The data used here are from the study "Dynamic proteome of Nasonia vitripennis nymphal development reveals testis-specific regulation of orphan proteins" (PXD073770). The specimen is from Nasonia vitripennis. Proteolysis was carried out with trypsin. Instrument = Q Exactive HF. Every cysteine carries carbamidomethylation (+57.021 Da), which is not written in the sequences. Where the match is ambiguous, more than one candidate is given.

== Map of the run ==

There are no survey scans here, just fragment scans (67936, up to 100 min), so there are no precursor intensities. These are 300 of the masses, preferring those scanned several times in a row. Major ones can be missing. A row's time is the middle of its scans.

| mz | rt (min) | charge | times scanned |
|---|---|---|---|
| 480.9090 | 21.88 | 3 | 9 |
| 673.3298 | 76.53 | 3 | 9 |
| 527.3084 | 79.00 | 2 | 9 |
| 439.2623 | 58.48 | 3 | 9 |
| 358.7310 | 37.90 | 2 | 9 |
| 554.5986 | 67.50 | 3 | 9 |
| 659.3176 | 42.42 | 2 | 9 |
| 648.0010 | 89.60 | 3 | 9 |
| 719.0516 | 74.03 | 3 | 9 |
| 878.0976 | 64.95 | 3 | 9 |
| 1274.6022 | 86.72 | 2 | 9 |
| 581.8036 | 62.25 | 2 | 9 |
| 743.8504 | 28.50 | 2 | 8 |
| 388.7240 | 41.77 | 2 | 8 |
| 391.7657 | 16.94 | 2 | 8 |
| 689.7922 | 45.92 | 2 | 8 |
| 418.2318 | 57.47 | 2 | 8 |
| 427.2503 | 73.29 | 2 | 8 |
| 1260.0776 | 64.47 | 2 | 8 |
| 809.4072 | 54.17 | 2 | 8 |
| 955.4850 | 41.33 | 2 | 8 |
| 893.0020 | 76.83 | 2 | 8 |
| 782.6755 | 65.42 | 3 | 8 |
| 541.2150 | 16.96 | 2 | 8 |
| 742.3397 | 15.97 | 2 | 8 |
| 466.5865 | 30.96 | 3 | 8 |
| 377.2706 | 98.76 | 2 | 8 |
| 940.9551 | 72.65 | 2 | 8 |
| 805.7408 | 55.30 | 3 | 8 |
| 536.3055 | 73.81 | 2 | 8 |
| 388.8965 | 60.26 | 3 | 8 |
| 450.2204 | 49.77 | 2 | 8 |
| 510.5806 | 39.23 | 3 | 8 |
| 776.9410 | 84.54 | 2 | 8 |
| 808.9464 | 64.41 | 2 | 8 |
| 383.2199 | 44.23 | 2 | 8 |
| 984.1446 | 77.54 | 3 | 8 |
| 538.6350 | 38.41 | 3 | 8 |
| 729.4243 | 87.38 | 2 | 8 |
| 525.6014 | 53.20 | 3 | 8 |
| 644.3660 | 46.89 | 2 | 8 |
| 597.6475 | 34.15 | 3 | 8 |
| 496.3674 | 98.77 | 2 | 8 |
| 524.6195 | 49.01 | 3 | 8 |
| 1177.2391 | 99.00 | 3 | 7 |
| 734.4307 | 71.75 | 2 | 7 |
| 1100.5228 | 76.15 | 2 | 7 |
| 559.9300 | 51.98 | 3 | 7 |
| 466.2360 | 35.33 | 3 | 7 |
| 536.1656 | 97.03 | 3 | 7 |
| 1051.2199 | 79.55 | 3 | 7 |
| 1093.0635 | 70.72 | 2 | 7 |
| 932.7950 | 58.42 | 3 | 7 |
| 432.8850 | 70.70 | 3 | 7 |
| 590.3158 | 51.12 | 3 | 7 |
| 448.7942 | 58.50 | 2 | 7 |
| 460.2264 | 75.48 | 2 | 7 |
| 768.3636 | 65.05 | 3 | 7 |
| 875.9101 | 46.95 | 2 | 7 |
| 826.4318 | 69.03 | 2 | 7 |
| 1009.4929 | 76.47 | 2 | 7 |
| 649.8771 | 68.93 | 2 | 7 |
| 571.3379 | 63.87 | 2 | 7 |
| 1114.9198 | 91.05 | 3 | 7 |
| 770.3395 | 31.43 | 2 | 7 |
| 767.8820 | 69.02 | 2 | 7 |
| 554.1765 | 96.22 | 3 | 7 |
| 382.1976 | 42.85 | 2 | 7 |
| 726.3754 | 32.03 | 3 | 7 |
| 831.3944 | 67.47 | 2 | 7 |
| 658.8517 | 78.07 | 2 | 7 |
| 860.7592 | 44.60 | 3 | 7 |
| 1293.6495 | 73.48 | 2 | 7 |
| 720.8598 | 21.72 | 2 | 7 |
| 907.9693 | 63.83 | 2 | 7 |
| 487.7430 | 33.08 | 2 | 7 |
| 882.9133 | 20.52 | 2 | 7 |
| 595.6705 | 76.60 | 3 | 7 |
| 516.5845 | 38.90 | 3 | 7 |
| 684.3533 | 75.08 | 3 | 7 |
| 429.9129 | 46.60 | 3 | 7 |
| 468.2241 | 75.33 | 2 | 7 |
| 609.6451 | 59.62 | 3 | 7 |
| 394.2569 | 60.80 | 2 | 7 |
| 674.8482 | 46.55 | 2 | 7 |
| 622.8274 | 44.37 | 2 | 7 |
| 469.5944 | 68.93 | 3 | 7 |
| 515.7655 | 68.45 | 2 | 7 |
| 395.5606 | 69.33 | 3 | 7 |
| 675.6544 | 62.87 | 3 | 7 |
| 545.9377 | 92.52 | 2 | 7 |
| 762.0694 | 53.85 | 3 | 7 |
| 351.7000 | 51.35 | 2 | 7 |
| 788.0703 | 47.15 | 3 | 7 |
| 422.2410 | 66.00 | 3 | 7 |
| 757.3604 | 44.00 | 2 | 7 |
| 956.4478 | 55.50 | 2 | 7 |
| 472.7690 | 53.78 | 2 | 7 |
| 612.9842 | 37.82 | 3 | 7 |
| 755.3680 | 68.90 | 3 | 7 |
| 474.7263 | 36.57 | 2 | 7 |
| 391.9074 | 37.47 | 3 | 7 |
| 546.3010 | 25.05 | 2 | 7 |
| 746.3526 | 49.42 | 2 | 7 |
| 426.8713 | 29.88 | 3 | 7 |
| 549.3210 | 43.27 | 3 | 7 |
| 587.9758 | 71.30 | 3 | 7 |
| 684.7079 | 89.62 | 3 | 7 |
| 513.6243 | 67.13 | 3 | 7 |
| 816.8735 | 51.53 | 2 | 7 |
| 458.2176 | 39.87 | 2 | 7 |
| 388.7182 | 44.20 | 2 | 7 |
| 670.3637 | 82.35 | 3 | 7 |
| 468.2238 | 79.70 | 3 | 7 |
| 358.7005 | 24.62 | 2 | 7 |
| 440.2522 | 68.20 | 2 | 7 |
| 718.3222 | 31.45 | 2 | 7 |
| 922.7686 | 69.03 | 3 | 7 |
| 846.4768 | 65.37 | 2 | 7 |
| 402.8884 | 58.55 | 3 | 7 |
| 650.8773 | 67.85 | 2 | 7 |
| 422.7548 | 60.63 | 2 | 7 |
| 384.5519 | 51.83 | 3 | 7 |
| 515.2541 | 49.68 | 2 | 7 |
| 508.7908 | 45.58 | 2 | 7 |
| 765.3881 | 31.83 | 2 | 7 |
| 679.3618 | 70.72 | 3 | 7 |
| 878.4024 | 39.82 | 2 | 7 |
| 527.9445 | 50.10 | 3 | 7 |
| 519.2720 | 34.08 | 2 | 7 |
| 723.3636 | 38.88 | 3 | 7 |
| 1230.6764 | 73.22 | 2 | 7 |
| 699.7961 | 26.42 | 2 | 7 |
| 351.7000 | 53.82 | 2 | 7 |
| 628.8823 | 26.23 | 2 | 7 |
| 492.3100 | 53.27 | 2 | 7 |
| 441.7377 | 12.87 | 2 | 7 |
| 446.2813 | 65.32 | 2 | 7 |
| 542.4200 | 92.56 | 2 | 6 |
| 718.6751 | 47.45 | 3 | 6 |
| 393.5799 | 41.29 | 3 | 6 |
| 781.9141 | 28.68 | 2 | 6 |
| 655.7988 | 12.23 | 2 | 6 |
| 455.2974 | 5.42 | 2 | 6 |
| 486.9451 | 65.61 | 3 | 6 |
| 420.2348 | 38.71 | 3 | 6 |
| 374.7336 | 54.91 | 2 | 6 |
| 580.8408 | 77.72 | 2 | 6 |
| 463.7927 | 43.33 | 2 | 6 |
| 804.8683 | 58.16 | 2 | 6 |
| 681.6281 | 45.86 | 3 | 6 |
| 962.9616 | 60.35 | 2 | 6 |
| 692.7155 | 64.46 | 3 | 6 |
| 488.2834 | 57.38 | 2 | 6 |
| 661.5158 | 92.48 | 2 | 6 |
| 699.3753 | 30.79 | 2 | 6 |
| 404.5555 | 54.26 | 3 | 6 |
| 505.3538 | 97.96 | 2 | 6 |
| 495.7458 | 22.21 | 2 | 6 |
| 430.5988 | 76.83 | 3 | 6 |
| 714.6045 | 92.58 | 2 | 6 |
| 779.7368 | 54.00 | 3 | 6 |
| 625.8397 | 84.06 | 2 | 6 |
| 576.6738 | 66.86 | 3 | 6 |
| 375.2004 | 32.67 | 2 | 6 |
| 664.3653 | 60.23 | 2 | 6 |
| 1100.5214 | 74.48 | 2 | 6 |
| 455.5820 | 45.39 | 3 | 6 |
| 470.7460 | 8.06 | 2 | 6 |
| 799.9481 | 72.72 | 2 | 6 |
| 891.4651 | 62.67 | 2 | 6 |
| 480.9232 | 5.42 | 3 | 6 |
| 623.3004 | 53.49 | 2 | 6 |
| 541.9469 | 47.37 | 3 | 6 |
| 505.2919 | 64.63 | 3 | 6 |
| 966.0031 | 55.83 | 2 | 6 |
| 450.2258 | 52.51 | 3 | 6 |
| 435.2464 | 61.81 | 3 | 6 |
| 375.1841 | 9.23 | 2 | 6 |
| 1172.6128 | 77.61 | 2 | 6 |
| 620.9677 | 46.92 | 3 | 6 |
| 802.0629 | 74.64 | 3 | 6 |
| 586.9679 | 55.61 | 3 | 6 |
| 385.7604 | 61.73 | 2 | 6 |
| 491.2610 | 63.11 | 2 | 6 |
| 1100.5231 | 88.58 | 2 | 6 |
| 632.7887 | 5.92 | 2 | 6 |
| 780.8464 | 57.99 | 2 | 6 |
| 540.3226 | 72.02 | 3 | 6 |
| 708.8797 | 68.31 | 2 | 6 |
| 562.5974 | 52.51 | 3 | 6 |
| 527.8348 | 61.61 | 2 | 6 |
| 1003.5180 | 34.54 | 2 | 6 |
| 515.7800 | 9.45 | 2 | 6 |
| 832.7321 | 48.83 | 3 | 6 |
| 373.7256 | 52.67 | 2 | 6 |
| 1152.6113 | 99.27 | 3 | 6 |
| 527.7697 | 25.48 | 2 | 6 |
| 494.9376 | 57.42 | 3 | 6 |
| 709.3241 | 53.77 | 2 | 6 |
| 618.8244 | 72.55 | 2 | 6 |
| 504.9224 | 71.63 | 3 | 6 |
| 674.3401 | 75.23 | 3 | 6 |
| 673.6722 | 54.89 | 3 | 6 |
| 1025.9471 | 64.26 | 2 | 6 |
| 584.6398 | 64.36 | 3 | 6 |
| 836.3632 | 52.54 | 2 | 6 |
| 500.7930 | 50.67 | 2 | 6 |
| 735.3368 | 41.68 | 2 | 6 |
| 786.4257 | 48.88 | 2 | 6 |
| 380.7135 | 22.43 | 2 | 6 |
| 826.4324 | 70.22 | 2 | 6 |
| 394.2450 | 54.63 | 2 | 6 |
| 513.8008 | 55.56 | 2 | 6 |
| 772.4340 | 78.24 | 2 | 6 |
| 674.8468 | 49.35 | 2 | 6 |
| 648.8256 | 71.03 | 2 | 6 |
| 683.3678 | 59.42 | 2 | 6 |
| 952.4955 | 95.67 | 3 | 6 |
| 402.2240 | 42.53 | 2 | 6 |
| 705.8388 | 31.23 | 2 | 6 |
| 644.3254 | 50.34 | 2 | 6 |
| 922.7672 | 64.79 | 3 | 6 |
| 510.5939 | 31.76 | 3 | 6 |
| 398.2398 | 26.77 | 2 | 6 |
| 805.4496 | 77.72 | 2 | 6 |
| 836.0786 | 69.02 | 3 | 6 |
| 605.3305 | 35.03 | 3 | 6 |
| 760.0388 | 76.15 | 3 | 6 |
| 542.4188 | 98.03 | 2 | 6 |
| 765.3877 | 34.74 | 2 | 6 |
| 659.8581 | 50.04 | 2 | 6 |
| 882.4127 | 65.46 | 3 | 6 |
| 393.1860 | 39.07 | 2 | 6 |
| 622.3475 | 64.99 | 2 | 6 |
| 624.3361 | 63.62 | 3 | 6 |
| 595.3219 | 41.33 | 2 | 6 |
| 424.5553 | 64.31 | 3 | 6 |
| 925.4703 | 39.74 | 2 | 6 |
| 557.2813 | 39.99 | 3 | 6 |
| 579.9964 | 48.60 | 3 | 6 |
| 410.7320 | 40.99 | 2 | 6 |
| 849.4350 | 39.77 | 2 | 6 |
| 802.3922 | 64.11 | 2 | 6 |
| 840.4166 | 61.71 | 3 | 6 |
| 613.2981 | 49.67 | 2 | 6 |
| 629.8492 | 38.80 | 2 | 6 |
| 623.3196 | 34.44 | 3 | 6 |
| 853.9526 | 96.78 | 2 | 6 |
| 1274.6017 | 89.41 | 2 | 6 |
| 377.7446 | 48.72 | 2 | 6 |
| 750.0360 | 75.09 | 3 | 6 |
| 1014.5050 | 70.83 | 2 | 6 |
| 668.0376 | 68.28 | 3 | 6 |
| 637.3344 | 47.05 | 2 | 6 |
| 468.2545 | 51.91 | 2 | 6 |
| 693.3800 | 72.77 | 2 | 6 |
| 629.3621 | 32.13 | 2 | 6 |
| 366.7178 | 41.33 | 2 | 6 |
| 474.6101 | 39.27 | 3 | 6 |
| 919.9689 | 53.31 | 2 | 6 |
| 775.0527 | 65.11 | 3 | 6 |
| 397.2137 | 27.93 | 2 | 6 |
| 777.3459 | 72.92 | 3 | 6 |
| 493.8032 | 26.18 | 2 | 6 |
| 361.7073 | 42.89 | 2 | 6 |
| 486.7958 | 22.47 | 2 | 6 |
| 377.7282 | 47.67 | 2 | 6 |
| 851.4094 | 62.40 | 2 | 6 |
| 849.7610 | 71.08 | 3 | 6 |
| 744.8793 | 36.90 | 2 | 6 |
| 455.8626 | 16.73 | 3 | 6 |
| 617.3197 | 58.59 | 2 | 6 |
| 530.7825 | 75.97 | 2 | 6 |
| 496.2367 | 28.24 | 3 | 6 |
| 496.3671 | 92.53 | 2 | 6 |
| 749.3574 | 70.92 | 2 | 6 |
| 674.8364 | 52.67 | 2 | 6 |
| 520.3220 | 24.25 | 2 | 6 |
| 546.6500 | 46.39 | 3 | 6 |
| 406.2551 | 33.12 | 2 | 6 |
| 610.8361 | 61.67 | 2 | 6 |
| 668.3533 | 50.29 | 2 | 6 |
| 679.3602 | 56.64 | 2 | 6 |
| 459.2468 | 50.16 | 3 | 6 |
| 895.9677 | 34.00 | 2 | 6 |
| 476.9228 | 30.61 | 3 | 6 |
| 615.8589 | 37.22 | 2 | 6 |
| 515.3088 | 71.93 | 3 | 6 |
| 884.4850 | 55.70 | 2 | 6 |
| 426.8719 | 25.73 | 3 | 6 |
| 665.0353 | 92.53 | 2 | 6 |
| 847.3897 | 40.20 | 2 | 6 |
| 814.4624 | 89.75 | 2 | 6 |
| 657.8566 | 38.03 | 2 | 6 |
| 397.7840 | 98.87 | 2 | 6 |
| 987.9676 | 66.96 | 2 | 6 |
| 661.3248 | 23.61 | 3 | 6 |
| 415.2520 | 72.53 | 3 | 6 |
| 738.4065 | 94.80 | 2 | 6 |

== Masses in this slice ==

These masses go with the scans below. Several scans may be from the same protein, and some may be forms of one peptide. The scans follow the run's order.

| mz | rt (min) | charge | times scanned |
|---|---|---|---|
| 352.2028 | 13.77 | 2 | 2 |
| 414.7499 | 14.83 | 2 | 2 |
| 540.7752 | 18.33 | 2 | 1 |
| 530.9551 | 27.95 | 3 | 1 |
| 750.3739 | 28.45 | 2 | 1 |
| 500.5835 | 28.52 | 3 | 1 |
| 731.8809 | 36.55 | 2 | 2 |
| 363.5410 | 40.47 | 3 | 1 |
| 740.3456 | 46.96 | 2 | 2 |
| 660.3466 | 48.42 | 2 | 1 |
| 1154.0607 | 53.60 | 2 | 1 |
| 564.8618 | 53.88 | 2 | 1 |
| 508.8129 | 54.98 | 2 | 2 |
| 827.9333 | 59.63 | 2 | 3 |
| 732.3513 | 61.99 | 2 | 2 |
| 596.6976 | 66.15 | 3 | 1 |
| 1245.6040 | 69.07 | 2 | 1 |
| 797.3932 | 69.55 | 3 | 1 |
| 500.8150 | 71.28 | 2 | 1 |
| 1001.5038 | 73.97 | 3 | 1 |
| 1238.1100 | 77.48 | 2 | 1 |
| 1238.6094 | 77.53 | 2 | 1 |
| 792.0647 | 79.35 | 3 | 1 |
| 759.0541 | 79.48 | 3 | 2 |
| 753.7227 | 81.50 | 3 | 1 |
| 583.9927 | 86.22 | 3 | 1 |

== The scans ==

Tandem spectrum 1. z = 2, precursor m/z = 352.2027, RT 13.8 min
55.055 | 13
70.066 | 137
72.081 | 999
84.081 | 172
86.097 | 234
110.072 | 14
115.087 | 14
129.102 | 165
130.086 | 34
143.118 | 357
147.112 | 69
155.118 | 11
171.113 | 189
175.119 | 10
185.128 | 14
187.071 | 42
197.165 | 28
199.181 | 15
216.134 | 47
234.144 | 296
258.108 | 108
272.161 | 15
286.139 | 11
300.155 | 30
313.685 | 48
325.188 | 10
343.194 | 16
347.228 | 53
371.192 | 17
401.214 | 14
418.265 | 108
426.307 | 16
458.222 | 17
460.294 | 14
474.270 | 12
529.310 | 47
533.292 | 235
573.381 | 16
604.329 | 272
Ranked matches:
- VADAISK (99%)
Source protein: fumarate hydratase (A0A7M7TBK3)
What each peak is: 72.081 imm(V), 84.081 imm(K-NH3), 86.097 imm(L/I), 129.102 y1-H2O, 130.086 y1-NH3, 143.118 a2, 147.112 y1, 171.113 b2, 185.128 internal-AI, 187.071 internal-AD, 216.134 y2-H2O, 234.144 y2, 258.108 internal-ADA, 272.161 internal-AIS, 286.139 b3, 300.155 internal-DAI, 343.194 p-H2O++, 347.228 y3, 371.192 internal-ADAI, 418.265 y4, 533.292 y5, 604.329 y6

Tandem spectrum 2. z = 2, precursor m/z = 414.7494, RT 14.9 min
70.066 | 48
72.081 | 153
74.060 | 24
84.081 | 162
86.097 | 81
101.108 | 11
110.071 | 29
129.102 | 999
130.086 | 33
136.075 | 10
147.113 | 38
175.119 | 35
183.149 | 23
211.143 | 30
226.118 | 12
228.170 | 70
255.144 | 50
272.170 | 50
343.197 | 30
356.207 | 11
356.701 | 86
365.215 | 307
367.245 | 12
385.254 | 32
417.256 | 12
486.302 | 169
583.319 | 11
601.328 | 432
Ranked matches:
- VKDTLPR (99%)
Source protein: fumarate hydratase (A0A7M7TBK3)
What each peak is: 70.066 imm(P), 72.081 imm(V), 74.060 imm(T), 84.081 imm(K-NH3), 86.097 imm(L/I), 101.108 imm(K), 175.119 y1, 211.143 b2-NH3, 228.170 b2, 255.144 y2-NH3, 272.170 y2, 343.197 b3, 356.207 y6-H2O++, 356.701 y6-NH3++, 365.215 y6++, 367.245 y3-H2O, 385.254 y3, 486.302 y4, 583.319 y5-H2O, 601.328 y5

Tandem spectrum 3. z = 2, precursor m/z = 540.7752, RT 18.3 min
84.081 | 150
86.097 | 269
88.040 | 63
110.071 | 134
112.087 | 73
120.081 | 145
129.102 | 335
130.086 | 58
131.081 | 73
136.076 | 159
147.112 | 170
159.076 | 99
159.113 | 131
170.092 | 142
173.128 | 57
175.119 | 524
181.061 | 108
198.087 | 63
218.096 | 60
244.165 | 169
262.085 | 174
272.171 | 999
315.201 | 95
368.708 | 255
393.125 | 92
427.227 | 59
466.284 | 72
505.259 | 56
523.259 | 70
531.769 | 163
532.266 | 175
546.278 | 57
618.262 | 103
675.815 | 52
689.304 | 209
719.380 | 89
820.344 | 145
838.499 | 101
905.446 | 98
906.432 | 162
Ranked matches:
- ASGEYRLER (98%)
Source protein: fumarate hydratase (A0A7M7TBK3)
What each peak is: 86.097 imm(L/I), 112.087 imm(R-NH3), 131.081 a2, 136.076 imm(Y), 159.076 b2, 175.119 y1, 198.087 b3-H2O, 368.708 y5++, 505.259 y8++, 531.769 p-H2O++, 532.266 p-NH3++, 719.380 y5-NH3, 905.446 y7-NH3, 906.432 b8
Likely co-fragmented peptide: NM[Oxidation]MAACDPR (2+, m/z 541.21): 262.085 b2, 272.171 y2, 393.125 b3, 618.262 y5, 689.304 y6, 820.344 y7

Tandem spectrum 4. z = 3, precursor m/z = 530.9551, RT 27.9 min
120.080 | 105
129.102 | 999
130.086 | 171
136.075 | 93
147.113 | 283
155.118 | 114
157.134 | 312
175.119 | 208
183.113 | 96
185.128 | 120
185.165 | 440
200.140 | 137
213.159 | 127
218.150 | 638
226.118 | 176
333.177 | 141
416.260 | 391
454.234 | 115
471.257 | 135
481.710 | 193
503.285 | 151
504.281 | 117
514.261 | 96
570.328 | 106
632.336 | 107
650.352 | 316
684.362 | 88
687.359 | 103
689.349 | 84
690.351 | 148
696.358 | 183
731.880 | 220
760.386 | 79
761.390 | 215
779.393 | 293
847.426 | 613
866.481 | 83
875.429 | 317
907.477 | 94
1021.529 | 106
Ranked matches:
- KAAAEVNKEFGLDAK (99%)
Source protein: fumarate hydratase (A0A7M7TBK3)
What each peak is: 120.080 imm(F), 129.102 y1-H2O, 130.086 y1-NH3, 147.113 y1, 183.113 b2-NH3, 200.140 b2, 218.150 y2, 333.177 y3, 454.234 b5-NH3, 471.257 b5, 503.285 y5, 570.328 b6, 632.336 y6-H2O, 650.352 y6, 684.362 b7, 687.359 b13++, 696.358 y13++, 731.880 y14++, 761.390 y7-H2O, 779.393 y7, 907.477 y8, 1021.529 y9

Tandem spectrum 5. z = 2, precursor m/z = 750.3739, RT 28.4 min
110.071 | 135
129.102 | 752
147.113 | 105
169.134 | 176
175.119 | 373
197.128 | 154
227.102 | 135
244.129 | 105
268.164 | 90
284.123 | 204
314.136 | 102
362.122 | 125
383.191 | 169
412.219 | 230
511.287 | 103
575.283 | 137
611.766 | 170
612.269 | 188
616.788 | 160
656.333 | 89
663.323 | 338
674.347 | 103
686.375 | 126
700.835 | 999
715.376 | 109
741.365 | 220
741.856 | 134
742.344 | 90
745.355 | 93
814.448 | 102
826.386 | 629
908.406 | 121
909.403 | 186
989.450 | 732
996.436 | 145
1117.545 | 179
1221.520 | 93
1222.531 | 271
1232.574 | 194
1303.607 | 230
Ranked matches:
- VPADKYYGAQTMR (90%)
Source protein: fumarate hydratase (A0A7M7TBK3)
What each peak is: 169.134 a2, 175.119 y1, 197.128 b2, 244.129 internal-DK, 268.164 b3, 284.123 internal-PAD, 383.191 b4, 412.219 internal-PADK, 511.287 b5, 575.283 internal-PADKY, 616.788 y10++, 656.333 b6-H2O, 663.323 y6, 674.347 b6, 700.835 y12++, 741.365 p-H2O++, 741.856 p-NH3++, 826.386 y7, 989.450 y8, 1117.545 y9, 1232.574 y10, 1303.607 y11

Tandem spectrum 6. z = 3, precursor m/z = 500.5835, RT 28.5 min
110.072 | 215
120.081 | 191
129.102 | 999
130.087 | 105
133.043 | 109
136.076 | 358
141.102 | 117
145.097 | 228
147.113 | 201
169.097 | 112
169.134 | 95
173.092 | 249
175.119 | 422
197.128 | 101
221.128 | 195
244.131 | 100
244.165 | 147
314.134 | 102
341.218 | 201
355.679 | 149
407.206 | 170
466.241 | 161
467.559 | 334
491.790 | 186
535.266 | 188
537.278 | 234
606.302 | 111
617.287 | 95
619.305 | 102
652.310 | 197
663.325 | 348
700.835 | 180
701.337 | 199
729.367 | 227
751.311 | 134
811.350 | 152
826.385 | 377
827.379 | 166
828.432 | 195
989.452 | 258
Same neutral mass as scan 5, at another charge and at about the same time. Shared peaks include that scan's b2, y1, y6, y7, y8 and y12++.
Ranked matches:
- VPADKYYGAQTMR (99%)
Source protein: fumarate hydratase (A0A7M7TBK3)
What each peak is: 136.076 imm(Y), 169.134 a2, 175.119 y1, 197.128 b2, 407.206 y3, 467.559 y12+++, 535.266 y4, 606.302 y5, 652.310 y11++, 663.325 y6, 700.835 y12++, 701.337 y12++ isotope, 826.385 y7, 989.452 y8

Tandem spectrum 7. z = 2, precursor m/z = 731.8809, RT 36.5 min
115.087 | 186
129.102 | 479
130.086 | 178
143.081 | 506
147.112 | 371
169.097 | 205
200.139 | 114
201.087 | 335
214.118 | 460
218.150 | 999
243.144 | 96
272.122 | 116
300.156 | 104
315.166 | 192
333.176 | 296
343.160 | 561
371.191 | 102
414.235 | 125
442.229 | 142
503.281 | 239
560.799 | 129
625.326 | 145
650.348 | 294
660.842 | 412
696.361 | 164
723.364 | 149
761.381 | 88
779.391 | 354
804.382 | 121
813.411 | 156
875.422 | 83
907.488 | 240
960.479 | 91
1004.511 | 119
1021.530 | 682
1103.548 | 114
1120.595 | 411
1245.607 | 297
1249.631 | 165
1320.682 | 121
Relative to scan 4, this peptide measures about 128.10 Da lighter. Shared peaks include that scan's y2, y3, y5, y6, y7, y8, y9 and y13++. Moved by the same mass: that scan's b5 to 343.160 (b4 here), b6 to 442.229 (b5 here).
Ranked matches:
- AAAEVNKEFGLDAK (99%)
Source protein: fumarate hydratase (A0A7M7TBK3)
What each peak is: 115.087 a2, 129.102 y1-H2O, 130.086 y1-NH3, 143.081 b2, 147.112 y1, 200.139 y2-H2O, 201.087 internal-AE, 214.118 b3, 218.150 y2, 243.144 internal-NK, 272.122 internal-AAE, 300.156 internal-AEV, 315.166 y3-H2O, 333.176 y3, 343.160 b4, 371.191 internal-AAEV, 414.235 a5, 442.229 b5, 503.281 y5, 560.799 y10++, 625.326 y11++, 650.348 y6, 660.842 y12++, 696.361 y13++, 723.364 p-NH3++, 761.381 y7-H2O, 779.391 y7, 813.411 b8, 907.488 y8, 960.479 b9, 1004.511 y9-NH3, 1021.530 y9, 1120.595 y10, 1245.607 b12, 1249.631 y11, 1320.682 y12

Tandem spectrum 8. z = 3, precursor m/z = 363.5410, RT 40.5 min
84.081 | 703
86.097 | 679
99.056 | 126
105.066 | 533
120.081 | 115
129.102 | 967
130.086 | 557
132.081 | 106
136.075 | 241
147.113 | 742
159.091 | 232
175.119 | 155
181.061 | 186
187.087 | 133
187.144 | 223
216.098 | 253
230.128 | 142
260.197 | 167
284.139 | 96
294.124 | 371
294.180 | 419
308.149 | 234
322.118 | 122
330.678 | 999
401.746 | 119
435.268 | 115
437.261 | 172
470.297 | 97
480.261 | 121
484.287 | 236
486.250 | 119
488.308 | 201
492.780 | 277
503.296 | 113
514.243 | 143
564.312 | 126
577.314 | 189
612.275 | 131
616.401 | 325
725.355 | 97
Ranked matches:
- SQAWKDIIK (99%)
Source protein: fumarate hydratase (A0A7M7TBK3)
What each peak is: 84.081 imm(K-NH3), 86.097 imm(L/I), 129.102 y1-H2O, 130.086 y1-NH3, 147.113 y1, 159.091 imm(W), 187.144 y3++, 216.098 b2, 260.197 y2, 401.746 y6++, 437.261 y7++, 470.297 y4-H2O, 488.308 y4, 492.780 y8-NH3++, 616.401 y5

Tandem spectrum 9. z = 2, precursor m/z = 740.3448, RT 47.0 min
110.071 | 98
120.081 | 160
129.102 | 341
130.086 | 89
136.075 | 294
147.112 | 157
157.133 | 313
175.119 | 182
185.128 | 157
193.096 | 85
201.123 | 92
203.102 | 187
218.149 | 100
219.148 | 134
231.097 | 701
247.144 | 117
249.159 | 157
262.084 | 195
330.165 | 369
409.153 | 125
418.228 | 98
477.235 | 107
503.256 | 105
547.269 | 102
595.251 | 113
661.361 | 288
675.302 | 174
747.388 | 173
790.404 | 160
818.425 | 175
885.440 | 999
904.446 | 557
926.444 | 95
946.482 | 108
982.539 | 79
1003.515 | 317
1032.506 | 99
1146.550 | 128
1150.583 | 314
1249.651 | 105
Ranked matches:
- SVM[Oxidation]NFPIGDQAER (90%)
Source protein: fumarate hydratase (A0A7M7TBK3)
What each peak is: 120.081 imm(F), 175.119 y1, 409.153 internal-M[Oxidation]NF, 503.256 y4, 595.251 b5, 675.302 y6, 885.440 y8, 1032.506 y9, 1146.550 y10
Likely co-fragmented peptide: ALDSM[Oxidation]QASLEAEAK (2+, m/z 740.35): 147.112 y1, 185.128 b2, 218.149 y2, 418.228 y4, 547.269 y5, 747.388 y7, 818.425 y8, 946.482 y9

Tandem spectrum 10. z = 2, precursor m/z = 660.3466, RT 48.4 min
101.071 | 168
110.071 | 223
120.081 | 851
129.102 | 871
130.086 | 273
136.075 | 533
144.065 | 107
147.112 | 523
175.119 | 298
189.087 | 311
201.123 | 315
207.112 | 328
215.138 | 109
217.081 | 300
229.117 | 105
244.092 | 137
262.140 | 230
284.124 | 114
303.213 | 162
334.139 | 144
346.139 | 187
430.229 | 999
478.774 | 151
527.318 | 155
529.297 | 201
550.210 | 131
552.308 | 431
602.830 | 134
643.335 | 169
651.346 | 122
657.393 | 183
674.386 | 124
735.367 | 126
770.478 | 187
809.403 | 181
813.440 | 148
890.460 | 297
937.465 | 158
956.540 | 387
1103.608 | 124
Ranked matches:
- DTFGELKVPADK (99%)
Source protein: fumarate hydratase (A0A7M7TBK3)
What each peak is: 120.081 imm(F), 129.102 y1-H2O, 130.086 y1-NH3, 147.112 y1, 189.087 a2, 217.081 b2, 262.140 y2, 284.124 internal-PAD, 334.139 internal-FGE, 346.139 b3-H2O, 430.229 y4, 478.774 y9++, 529.297 y5, 550.210 b5, 552.308 y10++, 602.830 y11++, 651.346 p-H2O++, 657.393 y6, 770.478 y7, 890.460 b8, 956.540 y9, 1103.608 y10

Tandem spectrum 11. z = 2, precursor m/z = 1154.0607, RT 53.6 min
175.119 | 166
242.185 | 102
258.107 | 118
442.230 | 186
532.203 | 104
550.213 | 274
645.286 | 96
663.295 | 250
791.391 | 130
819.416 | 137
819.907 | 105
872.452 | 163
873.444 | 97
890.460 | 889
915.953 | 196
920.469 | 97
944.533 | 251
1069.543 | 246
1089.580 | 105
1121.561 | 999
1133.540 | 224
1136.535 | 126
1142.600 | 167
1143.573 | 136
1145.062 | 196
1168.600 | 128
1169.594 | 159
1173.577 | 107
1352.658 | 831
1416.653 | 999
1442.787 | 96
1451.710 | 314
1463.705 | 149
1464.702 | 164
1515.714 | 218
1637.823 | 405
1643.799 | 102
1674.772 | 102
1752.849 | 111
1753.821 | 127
Ranked matches:
- DTFGELKVPADKYYGAQTM[Oxidation]R selected as M+1 (90%)
Source protein: fumarate hydratase (A0A7M7TBK3)
What each peak is: 175.119 y1, 242.185 internal-LK, 532.203 b5-H2O, 550.213 b5, 645.286 b6-H2O, 663.295 b6, 791.391 b7, 872.452 b8-H2O, 890.460 b8, 1069.543 y9-CH4SO, 1121.561 p-CH4SO++, 1133.540 y9, 1173.577 b11, 1352.658 y12-CH4SO, 1416.653 y12, 1515.714 y13

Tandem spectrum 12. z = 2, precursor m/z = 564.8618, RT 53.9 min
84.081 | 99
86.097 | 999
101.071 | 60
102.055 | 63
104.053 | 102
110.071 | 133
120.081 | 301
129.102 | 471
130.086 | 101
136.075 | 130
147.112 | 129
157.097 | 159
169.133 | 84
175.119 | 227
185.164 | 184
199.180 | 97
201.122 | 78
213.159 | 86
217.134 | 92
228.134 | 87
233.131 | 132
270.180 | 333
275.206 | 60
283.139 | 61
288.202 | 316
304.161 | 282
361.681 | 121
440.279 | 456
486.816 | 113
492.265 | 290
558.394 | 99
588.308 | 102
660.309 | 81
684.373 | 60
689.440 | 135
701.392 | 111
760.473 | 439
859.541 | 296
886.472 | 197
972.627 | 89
Ranked matches:
- GVIVAMGILKK (99%)
Source protein: fumarate hydratase (A0A7M7TBK3)
What each peak is: 84.081 imm(K-NH3), 86.097 imm(L/I), 104.053 imm(M), 129.102 a2, 130.086 y1-NH3, 147.112 y1, 157.097 b2, 185.164 internal-VI-CO, 213.159 internal-VI, 270.180 b3, 275.206 y2, 486.816 y9++, 558.394 y5, 689.440 y6, 760.473 y7, 859.541 y8, 972.627 y9

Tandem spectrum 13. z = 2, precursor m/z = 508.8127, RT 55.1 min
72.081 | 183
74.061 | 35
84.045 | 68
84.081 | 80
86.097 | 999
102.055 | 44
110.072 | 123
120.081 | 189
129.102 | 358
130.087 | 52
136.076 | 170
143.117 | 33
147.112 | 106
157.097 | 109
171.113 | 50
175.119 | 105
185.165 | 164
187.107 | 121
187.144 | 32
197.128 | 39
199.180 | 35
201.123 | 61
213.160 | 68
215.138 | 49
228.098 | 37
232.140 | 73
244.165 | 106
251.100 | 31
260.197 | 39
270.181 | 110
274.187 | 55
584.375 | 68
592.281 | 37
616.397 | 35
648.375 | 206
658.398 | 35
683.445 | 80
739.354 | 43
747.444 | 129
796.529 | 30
Relative to scan 12, the neutral mass is about 112.10 Da lighter. Recurring here: that scan's b2, b3 and y1. Shifted by that mass: that scan's y7 to 648.375 (y6 here), y8 to 747.444 (y7 here).
Ranked matches:
- GVIVAM[Oxidation]GILK (99%)
Source protein: fumarate hydratase (A0A7M7TBK3)
What each peak is: 72.081 imm(V), 84.081 imm(K-NH3), 86.097 imm(L/I), 129.102 a2, 130.087 y1-NH3, 143.117 internal-VA-CO, 147.112 y1, 157.097 b2, 171.113 internal-VA, 185.165 internal-VI-CO, 213.160 internal-VI, 260.197 y2, 270.181 b3, 584.375 y6-CH4SO, 648.375 y6, 683.445 y7-CH4SO, 747.444 y7, 796.529 y8-CH4SO

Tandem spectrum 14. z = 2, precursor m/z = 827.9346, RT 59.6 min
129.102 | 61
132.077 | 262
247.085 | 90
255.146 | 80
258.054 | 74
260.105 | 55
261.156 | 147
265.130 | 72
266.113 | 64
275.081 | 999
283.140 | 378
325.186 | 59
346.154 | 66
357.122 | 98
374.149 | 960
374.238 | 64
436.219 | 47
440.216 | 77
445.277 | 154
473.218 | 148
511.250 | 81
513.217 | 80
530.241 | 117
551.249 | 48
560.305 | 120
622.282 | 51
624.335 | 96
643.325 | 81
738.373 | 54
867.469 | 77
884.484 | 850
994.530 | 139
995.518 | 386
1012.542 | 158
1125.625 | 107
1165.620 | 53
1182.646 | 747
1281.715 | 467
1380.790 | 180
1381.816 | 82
Ranked matches:
- NCVVGIQPNIDAINK (99%)
Source protein: fumarate hydratase (A0A7M7TBK3)
What each peak is: 129.102 y1-H2O, 247.085 a2, 258.054 b2-NH3, 260.105 internal-CV, 261.156 y2, 275.081 b2, 325.186 internal-PNI, 346.154 a3, 357.122 b3-NH3, 374.149 b3, 374.238 y3, 440.216 internal-PNID, 445.277 y4, 473.218 b4, 511.250 internal-PNIDA, 513.217 b5-NH3, 530.241 b5, 560.305 y5, 624.335 internal-PNIDAI, 643.325 b6, 884.484 y8, 994.530 y9-H2O, 995.518 y9-NH3, 1012.542 y9, 1125.625 y10, 1165.620 y11-NH3, 1182.646 y11, 1281.715 y12, 1380.790 y13

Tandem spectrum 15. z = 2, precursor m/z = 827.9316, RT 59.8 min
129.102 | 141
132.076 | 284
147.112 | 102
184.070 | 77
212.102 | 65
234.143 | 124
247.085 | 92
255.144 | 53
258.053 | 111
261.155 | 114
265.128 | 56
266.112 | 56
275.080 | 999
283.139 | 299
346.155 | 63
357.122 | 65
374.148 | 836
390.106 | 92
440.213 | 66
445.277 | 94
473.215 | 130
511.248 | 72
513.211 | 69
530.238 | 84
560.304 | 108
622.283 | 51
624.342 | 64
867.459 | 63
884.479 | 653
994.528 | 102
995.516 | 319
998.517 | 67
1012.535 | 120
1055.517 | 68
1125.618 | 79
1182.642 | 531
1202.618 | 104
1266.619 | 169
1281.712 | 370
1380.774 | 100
The same precursor as scan 14 and at about the same time. Recurring here: that scan's y4, y5, y8, y9, y10, y11, y12 and y13.
Ranked matches:
- NCVVGIQPNIDAINK (99%)
Source protein: fumarate hydratase (A0A7M7TBK3)
What each peak is: 129.102 y1-H2O, 147.112 y1, 212.102 internal-PN, 247.085 a2, 258.053 b2-NH3, 261.155 y2, 275.080 b2, 346.155 a3, 357.122 b3-NH3, 374.148 b3, 440.213 internal-PNID, 445.277 y4, 473.215 b4, 511.248 internal-PNIDA, 513.211 b5-NH3, 530.238 b5, 560.304 y5, 867.459 y8-NH3, 884.479 y8, 994.528 y9-H2O, 995.516 y9-NH3, 1012.535 y9, 1125.618 y10, 1182.642 y11, 1281.712 y12, 1380.774 y13

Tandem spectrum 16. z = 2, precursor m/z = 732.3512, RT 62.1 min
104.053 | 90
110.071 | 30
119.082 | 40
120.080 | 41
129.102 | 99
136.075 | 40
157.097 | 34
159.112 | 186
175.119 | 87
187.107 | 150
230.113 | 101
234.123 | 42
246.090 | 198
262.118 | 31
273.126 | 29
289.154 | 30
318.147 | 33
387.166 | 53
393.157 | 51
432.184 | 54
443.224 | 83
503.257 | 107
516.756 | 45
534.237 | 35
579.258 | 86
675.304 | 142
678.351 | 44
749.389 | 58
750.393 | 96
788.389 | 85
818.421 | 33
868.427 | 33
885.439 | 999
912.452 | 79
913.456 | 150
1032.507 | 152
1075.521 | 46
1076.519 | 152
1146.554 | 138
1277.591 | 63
Relative to scan 9, this peptide measures about 15.99 Da lighter. Shared peaks include scan 9's y1, y4, y6, y8, y9 and y10. Moved by the same mass: that scan's b5 to 579.258.
Ranked matches:
- SVMNFPIGDQAER (99%)
Source protein: fumarate hydratase (A0A7M7TBK3)
What each peak is: 104.053 imm(M), 120.080 imm(F), 159.112 a2, 175.119 y1, 187.107 b2, 234.123 internal-NF-CO, 246.090 internal-MN, 262.118 internal-NF, 318.147 b3, 393.157 internal-MNF, 443.224 y8++, 503.257 y4, 516.756 y9++, 579.258 b5, 675.304 y6, 788.389 y7, 885.439 y8, 1032.507 y9, 1146.554 y10, 1277.591 y11

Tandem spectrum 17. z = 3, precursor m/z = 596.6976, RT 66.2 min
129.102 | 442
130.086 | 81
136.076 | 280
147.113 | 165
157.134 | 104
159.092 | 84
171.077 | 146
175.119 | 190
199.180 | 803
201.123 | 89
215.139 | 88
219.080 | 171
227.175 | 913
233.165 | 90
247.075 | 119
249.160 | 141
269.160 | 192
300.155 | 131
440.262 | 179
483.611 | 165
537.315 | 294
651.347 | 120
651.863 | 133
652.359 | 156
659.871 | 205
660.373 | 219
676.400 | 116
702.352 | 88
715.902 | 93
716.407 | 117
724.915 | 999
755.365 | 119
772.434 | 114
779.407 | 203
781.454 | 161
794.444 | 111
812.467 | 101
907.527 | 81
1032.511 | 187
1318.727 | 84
Ranked matches:
- ILIPGLQQLHSALKEK (90%)
Source protein: fumarate hydratase (A0A7M7TBK3)
What each peak is: 129.102 y1-H2O, 130.086 y1-NH3, 147.113 y1, 199.180 a2, 227.175 b2, 483.611 y13+++, 715.902 y13-H2O++, 716.407 y13-NH3++, 724.915 y13++, 781.454 y14++, 794.444 y7-H2O, 812.467 y7, 907.527 y8-H2O

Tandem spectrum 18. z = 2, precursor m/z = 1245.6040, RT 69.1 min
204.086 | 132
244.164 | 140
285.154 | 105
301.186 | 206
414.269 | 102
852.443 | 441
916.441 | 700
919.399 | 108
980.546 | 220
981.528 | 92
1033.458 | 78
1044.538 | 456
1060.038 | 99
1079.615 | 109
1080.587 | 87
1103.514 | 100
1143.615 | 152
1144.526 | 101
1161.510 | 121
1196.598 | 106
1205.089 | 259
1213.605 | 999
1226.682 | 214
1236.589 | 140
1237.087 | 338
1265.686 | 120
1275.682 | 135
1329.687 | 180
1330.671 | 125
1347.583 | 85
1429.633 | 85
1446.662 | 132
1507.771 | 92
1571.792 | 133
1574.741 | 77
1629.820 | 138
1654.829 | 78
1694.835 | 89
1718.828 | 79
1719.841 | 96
Ranked matches:
- NGLTEEQFNQWVKPEEM[Oxidation]LGPK (99%)
Source protein: fumarate hydratase (A0A7M7TBK3)
What each peak is: 244.164 y2, 285.154 b3, 301.186 y3, 414.269 y4, 852.443 y8-CH4SO, 916.441 y8, 919.399 b8, 1033.458 b9, 1044.538 y9, 1103.514 y18++, 1143.615 y10, 1161.510 b10, 1213.605 p-CH4SO++, 1236.589 p-H2O++, 1237.087 p-NH3++, 1265.686 y11-CH4SO, 1329.687 y11, 1347.583 b11, 1429.633 b12-NH3, 1446.662 b12, 1571.792 y13, 1574.741 b13, 1718.828 y14, 1719.841 y14 isotope

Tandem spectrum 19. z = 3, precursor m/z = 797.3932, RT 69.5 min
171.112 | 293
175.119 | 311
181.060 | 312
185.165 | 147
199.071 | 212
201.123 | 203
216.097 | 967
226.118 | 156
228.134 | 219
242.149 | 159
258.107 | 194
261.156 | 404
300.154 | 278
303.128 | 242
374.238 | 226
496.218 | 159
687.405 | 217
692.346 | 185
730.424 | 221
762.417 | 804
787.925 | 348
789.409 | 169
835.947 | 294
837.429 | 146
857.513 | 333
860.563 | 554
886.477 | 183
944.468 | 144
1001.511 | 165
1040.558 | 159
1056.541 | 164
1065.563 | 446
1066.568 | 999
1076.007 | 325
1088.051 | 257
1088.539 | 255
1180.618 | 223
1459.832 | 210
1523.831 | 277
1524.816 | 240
Ranked matches:
- SQSSNDTFPTAM[Oxidation]HIAVALEINK (90%)
Source protein: fumarate hydratase (A0A7M7TBK3)
What each peak is: 199.071 b2-NH3, 216.097 b2, 242.149 internal-AVA, 261.156 y2, 303.128 b3, 374.238 y3, 687.405 y6, 762.417 y14++, 835.947 y15++, 857.513 y8, 886.477 y16++, 1088.051 y20++, 1459.832 y14-CH4SO, 1523.831 y14

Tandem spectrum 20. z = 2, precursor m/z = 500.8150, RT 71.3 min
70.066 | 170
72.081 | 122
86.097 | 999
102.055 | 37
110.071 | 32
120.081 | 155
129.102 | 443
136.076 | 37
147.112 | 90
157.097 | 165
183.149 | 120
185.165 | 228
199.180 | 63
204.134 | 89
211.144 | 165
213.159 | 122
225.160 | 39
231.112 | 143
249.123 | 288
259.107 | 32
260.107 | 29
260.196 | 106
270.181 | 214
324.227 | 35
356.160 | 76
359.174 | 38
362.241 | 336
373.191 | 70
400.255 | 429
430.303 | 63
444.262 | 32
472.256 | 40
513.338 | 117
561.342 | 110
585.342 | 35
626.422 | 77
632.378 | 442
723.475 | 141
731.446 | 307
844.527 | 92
Relative to scan 13, the neutral mass is about 16.00 Da lighter. Recurring here: that scan's b2, b3, y1 and y2. Shifted by that mass: that scan's y6 to 632.378, y7 to 731.446.
Ranked matches:
- GVIVAMGILK (99%)
Source protein: fumarate hydratase (A0A7M7TBK3)
What each peak is: 72.081 imm(V), 86.097 imm(L/I), 129.102 a2, 147.112 y1, 157.097 b2, 185.165 internal-VI-CO, 213.159 internal-VI, 260.107 internal-AMG, 260.196 y2, 270.181 b3, 359.174 internal-VAMG, 373.191 internal-AMGI, 430.303 y4, 561.342 y5, 632.378 y6, 731.446 y7, 844.527 y8
Likely co-fragmented peptide: EFPLIPVGK (2+, m/z 500.30): 204.134 y2, 400.255 y4, 513.338 y5, 626.422 y6, 723.475 y7

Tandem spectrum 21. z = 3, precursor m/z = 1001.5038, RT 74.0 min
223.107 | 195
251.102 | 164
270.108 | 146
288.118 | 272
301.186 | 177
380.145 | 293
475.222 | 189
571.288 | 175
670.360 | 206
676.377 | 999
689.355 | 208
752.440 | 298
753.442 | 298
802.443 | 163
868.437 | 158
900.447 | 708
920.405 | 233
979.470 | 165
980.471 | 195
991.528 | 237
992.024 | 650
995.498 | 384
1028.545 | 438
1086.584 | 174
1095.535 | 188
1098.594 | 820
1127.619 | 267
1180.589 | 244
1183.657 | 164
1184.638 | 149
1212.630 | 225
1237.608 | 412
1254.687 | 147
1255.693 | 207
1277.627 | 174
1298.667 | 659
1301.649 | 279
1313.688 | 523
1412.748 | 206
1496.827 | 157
Ranked matches:
- ESALKNGLTEEQFNQWVKPEEMLGPK (90%)
Source protein: fumarate hydratase (A0A7M7TBK3)
What each peak is: 270.108 b3-H2O, 288.118 b3, 301.186 y3, 900.447 y8, 979.470 b17-NH3++, 980.471 y16++, 995.498 p-H2O+++, 1028.545 y9, 1095.535 y18++, 1127.619 y10, 1180.589 y20++, 1237.608 y21++, 1301.649 y22++, 1313.688 y11
Likely co-fragmented peptide: QLFAQVTNPPIDPFREK (2+, m/z 1000.53): 676.377 y5, 1098.594 y9, 1212.630 y10, 1412.748 y12

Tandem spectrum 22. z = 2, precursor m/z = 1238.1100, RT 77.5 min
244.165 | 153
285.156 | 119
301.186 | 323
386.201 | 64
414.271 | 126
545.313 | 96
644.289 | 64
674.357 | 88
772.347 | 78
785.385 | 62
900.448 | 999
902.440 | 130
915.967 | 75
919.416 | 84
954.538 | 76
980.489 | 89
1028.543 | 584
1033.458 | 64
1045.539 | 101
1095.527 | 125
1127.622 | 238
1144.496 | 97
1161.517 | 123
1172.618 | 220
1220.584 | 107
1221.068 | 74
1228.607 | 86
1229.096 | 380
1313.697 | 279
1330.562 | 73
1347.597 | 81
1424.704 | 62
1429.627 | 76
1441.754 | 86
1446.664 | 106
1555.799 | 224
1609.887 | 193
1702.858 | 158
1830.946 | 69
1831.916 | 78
Ranked matches:
- NGLTEEQFNQWVKPEEMLGPK selected as M+1 (99%)
Source protein: fumarate hydratase (A0A7M7TBK3)
What each peak is: 244.165 y2, 285.156 b3, 301.186 y3, 386.201 b4, 414.271 y4, 545.313 y5, 644.289 b6, 674.357 y6, 772.347 b7, 785.385 y7-H2O, 900.448 y8, 915.967 y15++, 919.416 b8, 980.489 y16++, 1028.543 y9, 1033.458 b9, 1095.527 y18++, 1127.622 y10, 1144.496 b10-NH3, 1161.517 b10, 1228.607 p-H2O++, 1229.096 p-NH3++, 1313.697 y11, 1330.562 b11-NH3, 1347.597 b11, 1424.704 y12-NH3, 1429.627 b12-NH3, 1441.754 y12, 1446.664 b12, 1555.799 y13, 1702.858 y14, 1830.946 y15

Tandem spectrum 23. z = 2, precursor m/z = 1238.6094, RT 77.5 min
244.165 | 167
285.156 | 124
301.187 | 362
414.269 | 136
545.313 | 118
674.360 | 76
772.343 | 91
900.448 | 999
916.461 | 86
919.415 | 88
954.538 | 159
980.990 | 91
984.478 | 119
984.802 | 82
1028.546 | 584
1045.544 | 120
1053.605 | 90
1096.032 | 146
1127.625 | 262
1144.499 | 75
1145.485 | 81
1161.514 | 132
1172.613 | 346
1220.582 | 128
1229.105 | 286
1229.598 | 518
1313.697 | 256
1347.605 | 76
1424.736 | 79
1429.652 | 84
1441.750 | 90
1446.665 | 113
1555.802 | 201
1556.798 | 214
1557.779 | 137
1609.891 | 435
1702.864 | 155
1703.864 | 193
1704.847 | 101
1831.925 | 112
Ranked matches:
- NGLTEEQFNQWVKPEEMLGPK selected as M+2 (99%)
Source protein: fumarate hydratase (A0A7M7TBK3)
What each peak is: 244.165 y2, 285.156 b3, 301.187 y3, 414.269 y4, 545.313 y5, 674.360 y6, 772.343 b7, 900.448 y8, 919.415 b8, 1028.546 y9, 1127.625 y10, 1144.499 b10-NH3, 1161.514 b10, 1313.697 y11, 1347.605 b11, 1424.736 y12-NH3, 1429.652 b12-NH3, 1441.750 y12, 1446.665 b12, 1555.802 y13, 1556.798 y13 isotope, 1702.864 y14, 1703.864 y14 isotope

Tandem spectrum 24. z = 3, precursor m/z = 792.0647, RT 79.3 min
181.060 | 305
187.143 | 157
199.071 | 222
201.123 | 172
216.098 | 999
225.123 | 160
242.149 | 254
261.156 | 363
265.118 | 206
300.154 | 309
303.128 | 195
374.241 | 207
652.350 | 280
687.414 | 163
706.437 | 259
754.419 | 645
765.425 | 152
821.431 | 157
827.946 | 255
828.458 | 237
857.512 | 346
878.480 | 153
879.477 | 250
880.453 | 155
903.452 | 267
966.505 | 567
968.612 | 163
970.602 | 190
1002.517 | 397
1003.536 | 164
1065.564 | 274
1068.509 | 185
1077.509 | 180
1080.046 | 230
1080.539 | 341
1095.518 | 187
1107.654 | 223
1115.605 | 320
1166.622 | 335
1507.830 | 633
Relative to scan 19, the neutral mass is about 15.99 Da lighter. Recurring here: scan 19's b2, b3, y2, y3, y6 and y8. Moved by the same mass, divided by the ion's charge: that scan's y14 to 1507.830, y14++ to 754.419, y15++ to 827.946, y16++ to 878.480, y20++ to 1080.046.
Ranked matches:
- SQSSNDTFPTAMHIAVALEINK (99%)
Source protein: fumarate hydratase (A0A7M7TBK3)
What each peak is: 199.071 b2-NH3, 216.098 b2, 242.149 internal-AVA, 261.156 y2, 303.128 b3, 374.241 y3, 687.414 y6, 754.419 y14++, 827.946 y15++, 857.512 y8, 878.480 y16++, 970.602 y9, 1080.046 y20++, 1080.539 y20++ isotope, 1107.654 y10, 1507.830 y14

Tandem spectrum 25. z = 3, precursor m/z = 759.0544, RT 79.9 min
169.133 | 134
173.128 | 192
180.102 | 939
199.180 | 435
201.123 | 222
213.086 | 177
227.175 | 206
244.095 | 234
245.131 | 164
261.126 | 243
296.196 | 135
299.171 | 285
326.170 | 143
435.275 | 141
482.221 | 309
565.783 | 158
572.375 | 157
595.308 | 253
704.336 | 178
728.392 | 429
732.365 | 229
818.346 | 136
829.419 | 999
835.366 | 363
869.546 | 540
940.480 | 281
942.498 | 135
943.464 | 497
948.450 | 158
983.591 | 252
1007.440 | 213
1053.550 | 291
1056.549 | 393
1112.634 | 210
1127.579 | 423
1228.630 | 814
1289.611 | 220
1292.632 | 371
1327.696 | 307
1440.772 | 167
Ranked matches:
- IM[Oxidation]NESLMLVTALNPHIGYDK (85%)
- IMNESLM[Oxidation]LVTALNPHIGYDK (10%)
Source protein: fumarate hydratase (A0A7M7TBK3)
What each peak is for the leading candidate: 173.128 internal-SL-CO, 201.123 internal-SL, 245.131 internal-LM, 261.126 b2, 299.171 internal-ALN, 482.221 y4, 595.308 y5, 732.365 y6, 818.346 b7-NH3, 829.419 y7, 835.366 b7, 943.464 y8, 948.450 b8, 1056.549 y9, 1127.579 y10, 1228.630 y11, 1327.696 y12, 1440.772 y13

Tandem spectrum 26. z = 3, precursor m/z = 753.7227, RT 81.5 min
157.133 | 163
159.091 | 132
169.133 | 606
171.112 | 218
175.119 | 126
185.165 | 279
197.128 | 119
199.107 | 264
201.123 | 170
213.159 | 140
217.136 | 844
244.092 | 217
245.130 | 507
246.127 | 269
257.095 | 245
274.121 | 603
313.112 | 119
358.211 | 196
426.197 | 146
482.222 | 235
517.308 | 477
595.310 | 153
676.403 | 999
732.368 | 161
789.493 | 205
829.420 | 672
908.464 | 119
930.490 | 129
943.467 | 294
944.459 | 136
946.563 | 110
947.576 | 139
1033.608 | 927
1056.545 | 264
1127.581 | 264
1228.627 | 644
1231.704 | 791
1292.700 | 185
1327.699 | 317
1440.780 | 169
Relative to scan 25, the neutral mass is about 16.00 Da lighter. Shared peaks include scan 25's y6, y7, y8, y9, y10, y11, y12 and y13. Shifted by that mass: that scan's b2 to 245.130.
Ranked matches:
- IMNESLMLVTALNPHIGYDK (99%)
Source protein: fumarate hydratase (A0A7M7TBK3)
What each peak is: 217.136 a2, 245.130 b2, 482.222 y4, 595.310 y5, 732.368 y6, 829.420 y7, 943.467 y8, 1056.545 y9, 1127.581 y10, 1228.627 y11, 1327.699 y12, 1440.780 y13

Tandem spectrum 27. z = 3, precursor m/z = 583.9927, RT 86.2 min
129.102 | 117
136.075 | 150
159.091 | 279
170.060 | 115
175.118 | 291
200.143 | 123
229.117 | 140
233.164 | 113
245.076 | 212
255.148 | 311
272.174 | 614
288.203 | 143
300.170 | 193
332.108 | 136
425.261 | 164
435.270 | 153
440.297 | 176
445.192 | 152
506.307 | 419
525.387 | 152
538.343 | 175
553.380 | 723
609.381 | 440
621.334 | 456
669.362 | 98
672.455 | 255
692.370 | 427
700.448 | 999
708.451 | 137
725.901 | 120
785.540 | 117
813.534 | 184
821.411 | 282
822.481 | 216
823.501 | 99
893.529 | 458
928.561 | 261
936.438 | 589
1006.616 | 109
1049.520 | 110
Ranked matches:
- WLLSDEIANVALHLR (99%)
Source protein: Decaprenyl-diphosphate synthase subunit 2 (A0A7M7LM94)
What each peak is: 159.091 imm(W), 175.118 y1, 272.174 a2, 288.203 y2, 300.170 b2, 332.108 internal-SDE, 425.261 y3, 445.192 internal-LSDE, 538.343 y4, 609.381 y5, 669.362 y12++, 708.451 y6, 725.901 y13++, 822.481 y7, 893.529 y8, 1006.616 y9
Likely co-fragmented peptide: RGLLLFIDEADAFLR (3+, m/z 583.66): 435.270 y3, 440.297 b4, 506.307 y4, 553.380 b5, 621.334 y5, 692.370 y6, 700.448 b6, 813.534 b7, 821.411 y7, 928.561 b8, 936.438 y8, 1049.520 y9

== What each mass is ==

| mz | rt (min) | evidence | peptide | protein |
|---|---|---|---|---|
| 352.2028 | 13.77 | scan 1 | VADAISK | fumarate hydratase (A0A7M7TBK3) |
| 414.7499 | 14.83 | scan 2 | VKDTLPR | fumarate hydratase (A0A7M7TBK3) |
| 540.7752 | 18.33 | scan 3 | ASGEYRLER | fumarate hydratase (A0A7M7TBK3) |
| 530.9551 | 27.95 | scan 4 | KAAAEVNKEFGLDAK | fumarate hydratase (A0A7M7TBK3) |
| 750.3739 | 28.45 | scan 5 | VPADKYYGAQTMR | fumarate hydratase (A0A7M7TBK3) |
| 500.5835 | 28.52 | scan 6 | VPADKYYGAQTMR | fumarate hydratase (A0A7M7TBK3) |
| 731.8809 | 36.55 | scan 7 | AAAEVNKEFGLDAK | fumarate hydratase (A0A7M7TBK3) |
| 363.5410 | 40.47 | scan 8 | SQAWKDIIK | fumarate hydratase (A0A7M7TBK3) |
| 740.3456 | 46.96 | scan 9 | SVM[Oxidation]NFPIGDQAER | fumarate hydratase (A0A7M7TBK3) |
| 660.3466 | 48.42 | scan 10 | DTFGELKVPADK | fumarate hydratase (A0A7M7TBK3) |
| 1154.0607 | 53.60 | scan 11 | DTFGELKVPADKYYGAQTM[Oxidation]R selected as M+1 | fumarate hydratase (A0A7M7TBK3) |
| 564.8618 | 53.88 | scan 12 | GVIVAMGILKK | fumarate hydratase (A0A7M7TBK3) |
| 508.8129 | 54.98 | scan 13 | GVIVAM[Oxidation]GILK | fumarate hydratase (A0A7M7TBK3) |
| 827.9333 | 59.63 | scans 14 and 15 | NCVVGIQPNIDAINK | fumarate hydratase (A0A7M7TBK3) |
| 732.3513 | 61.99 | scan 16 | SVMNFPIGDQAER | fumarate hydratase (A0A7M7TBK3) |
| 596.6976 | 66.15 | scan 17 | ILIPGLQQLHSALKEK | fumarate hydratase (A0A7M7TBK3) |
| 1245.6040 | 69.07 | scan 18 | NGLTEEQFNQWVKPEEM[Oxidation]LGPK | fumarate hydratase (A0A7M7TBK3) |
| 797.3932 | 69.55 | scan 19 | SQSSNDTFPTAM[Oxidation]HIAVALEINK | fumarate hydratase (A0A7M7TBK3) |
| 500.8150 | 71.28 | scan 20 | GVIVAMGILK | fumarate hydratase (A0A7M7TBK3) |
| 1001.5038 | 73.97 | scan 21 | ESALKNGLTEEQFNQWVKPEEMLGPK | fumarate hydratase (A0A7M7TBK3) |
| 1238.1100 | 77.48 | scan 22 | NGLTEEQFNQWVKPEEMLGPK selected as M+1 | fumarate hydratase (A0A7M7TBK3) |
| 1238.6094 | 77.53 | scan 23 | NGLTEEQFNQWVKPEEMLGPK selected as M+2 | fumarate hydratase (A0A7M7TBK3) |
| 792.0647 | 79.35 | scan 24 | SQSSNDTFPTAMHIAVALEINK | fumarate hydratase (A0A7M7TBK3) |
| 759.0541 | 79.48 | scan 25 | IM[Oxidation]NESLMLVTALNPHIGYDK (site uncertain) | fumarate hydratase (A0A7M7TBK3) |
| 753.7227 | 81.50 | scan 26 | IMNESLMLVTALNPHIGYDK | fumarate hydratase (A0A7M7TBK3) |
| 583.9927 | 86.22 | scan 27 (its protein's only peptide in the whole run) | WLLSDEIANVALHLR | Decaprenyl-diphosphate synthase subunit 2 (A0A7M7LM94) (rests on one peptide) |

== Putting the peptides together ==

- Scans 1, 2, 3, 4, 5, 6, 7, 8, 9, 10, 11, 12, 13, 14, 15, 16, 17, 18, 19, 20, 21, 22, 23, 24, 25 and 26: 18 peptides of fumarate hydratase (A0A7M7TBK3). These scans cover residues 43-84, 88-119, 182-228, 260-266, 431-465 and 482-507 of its 507 residues.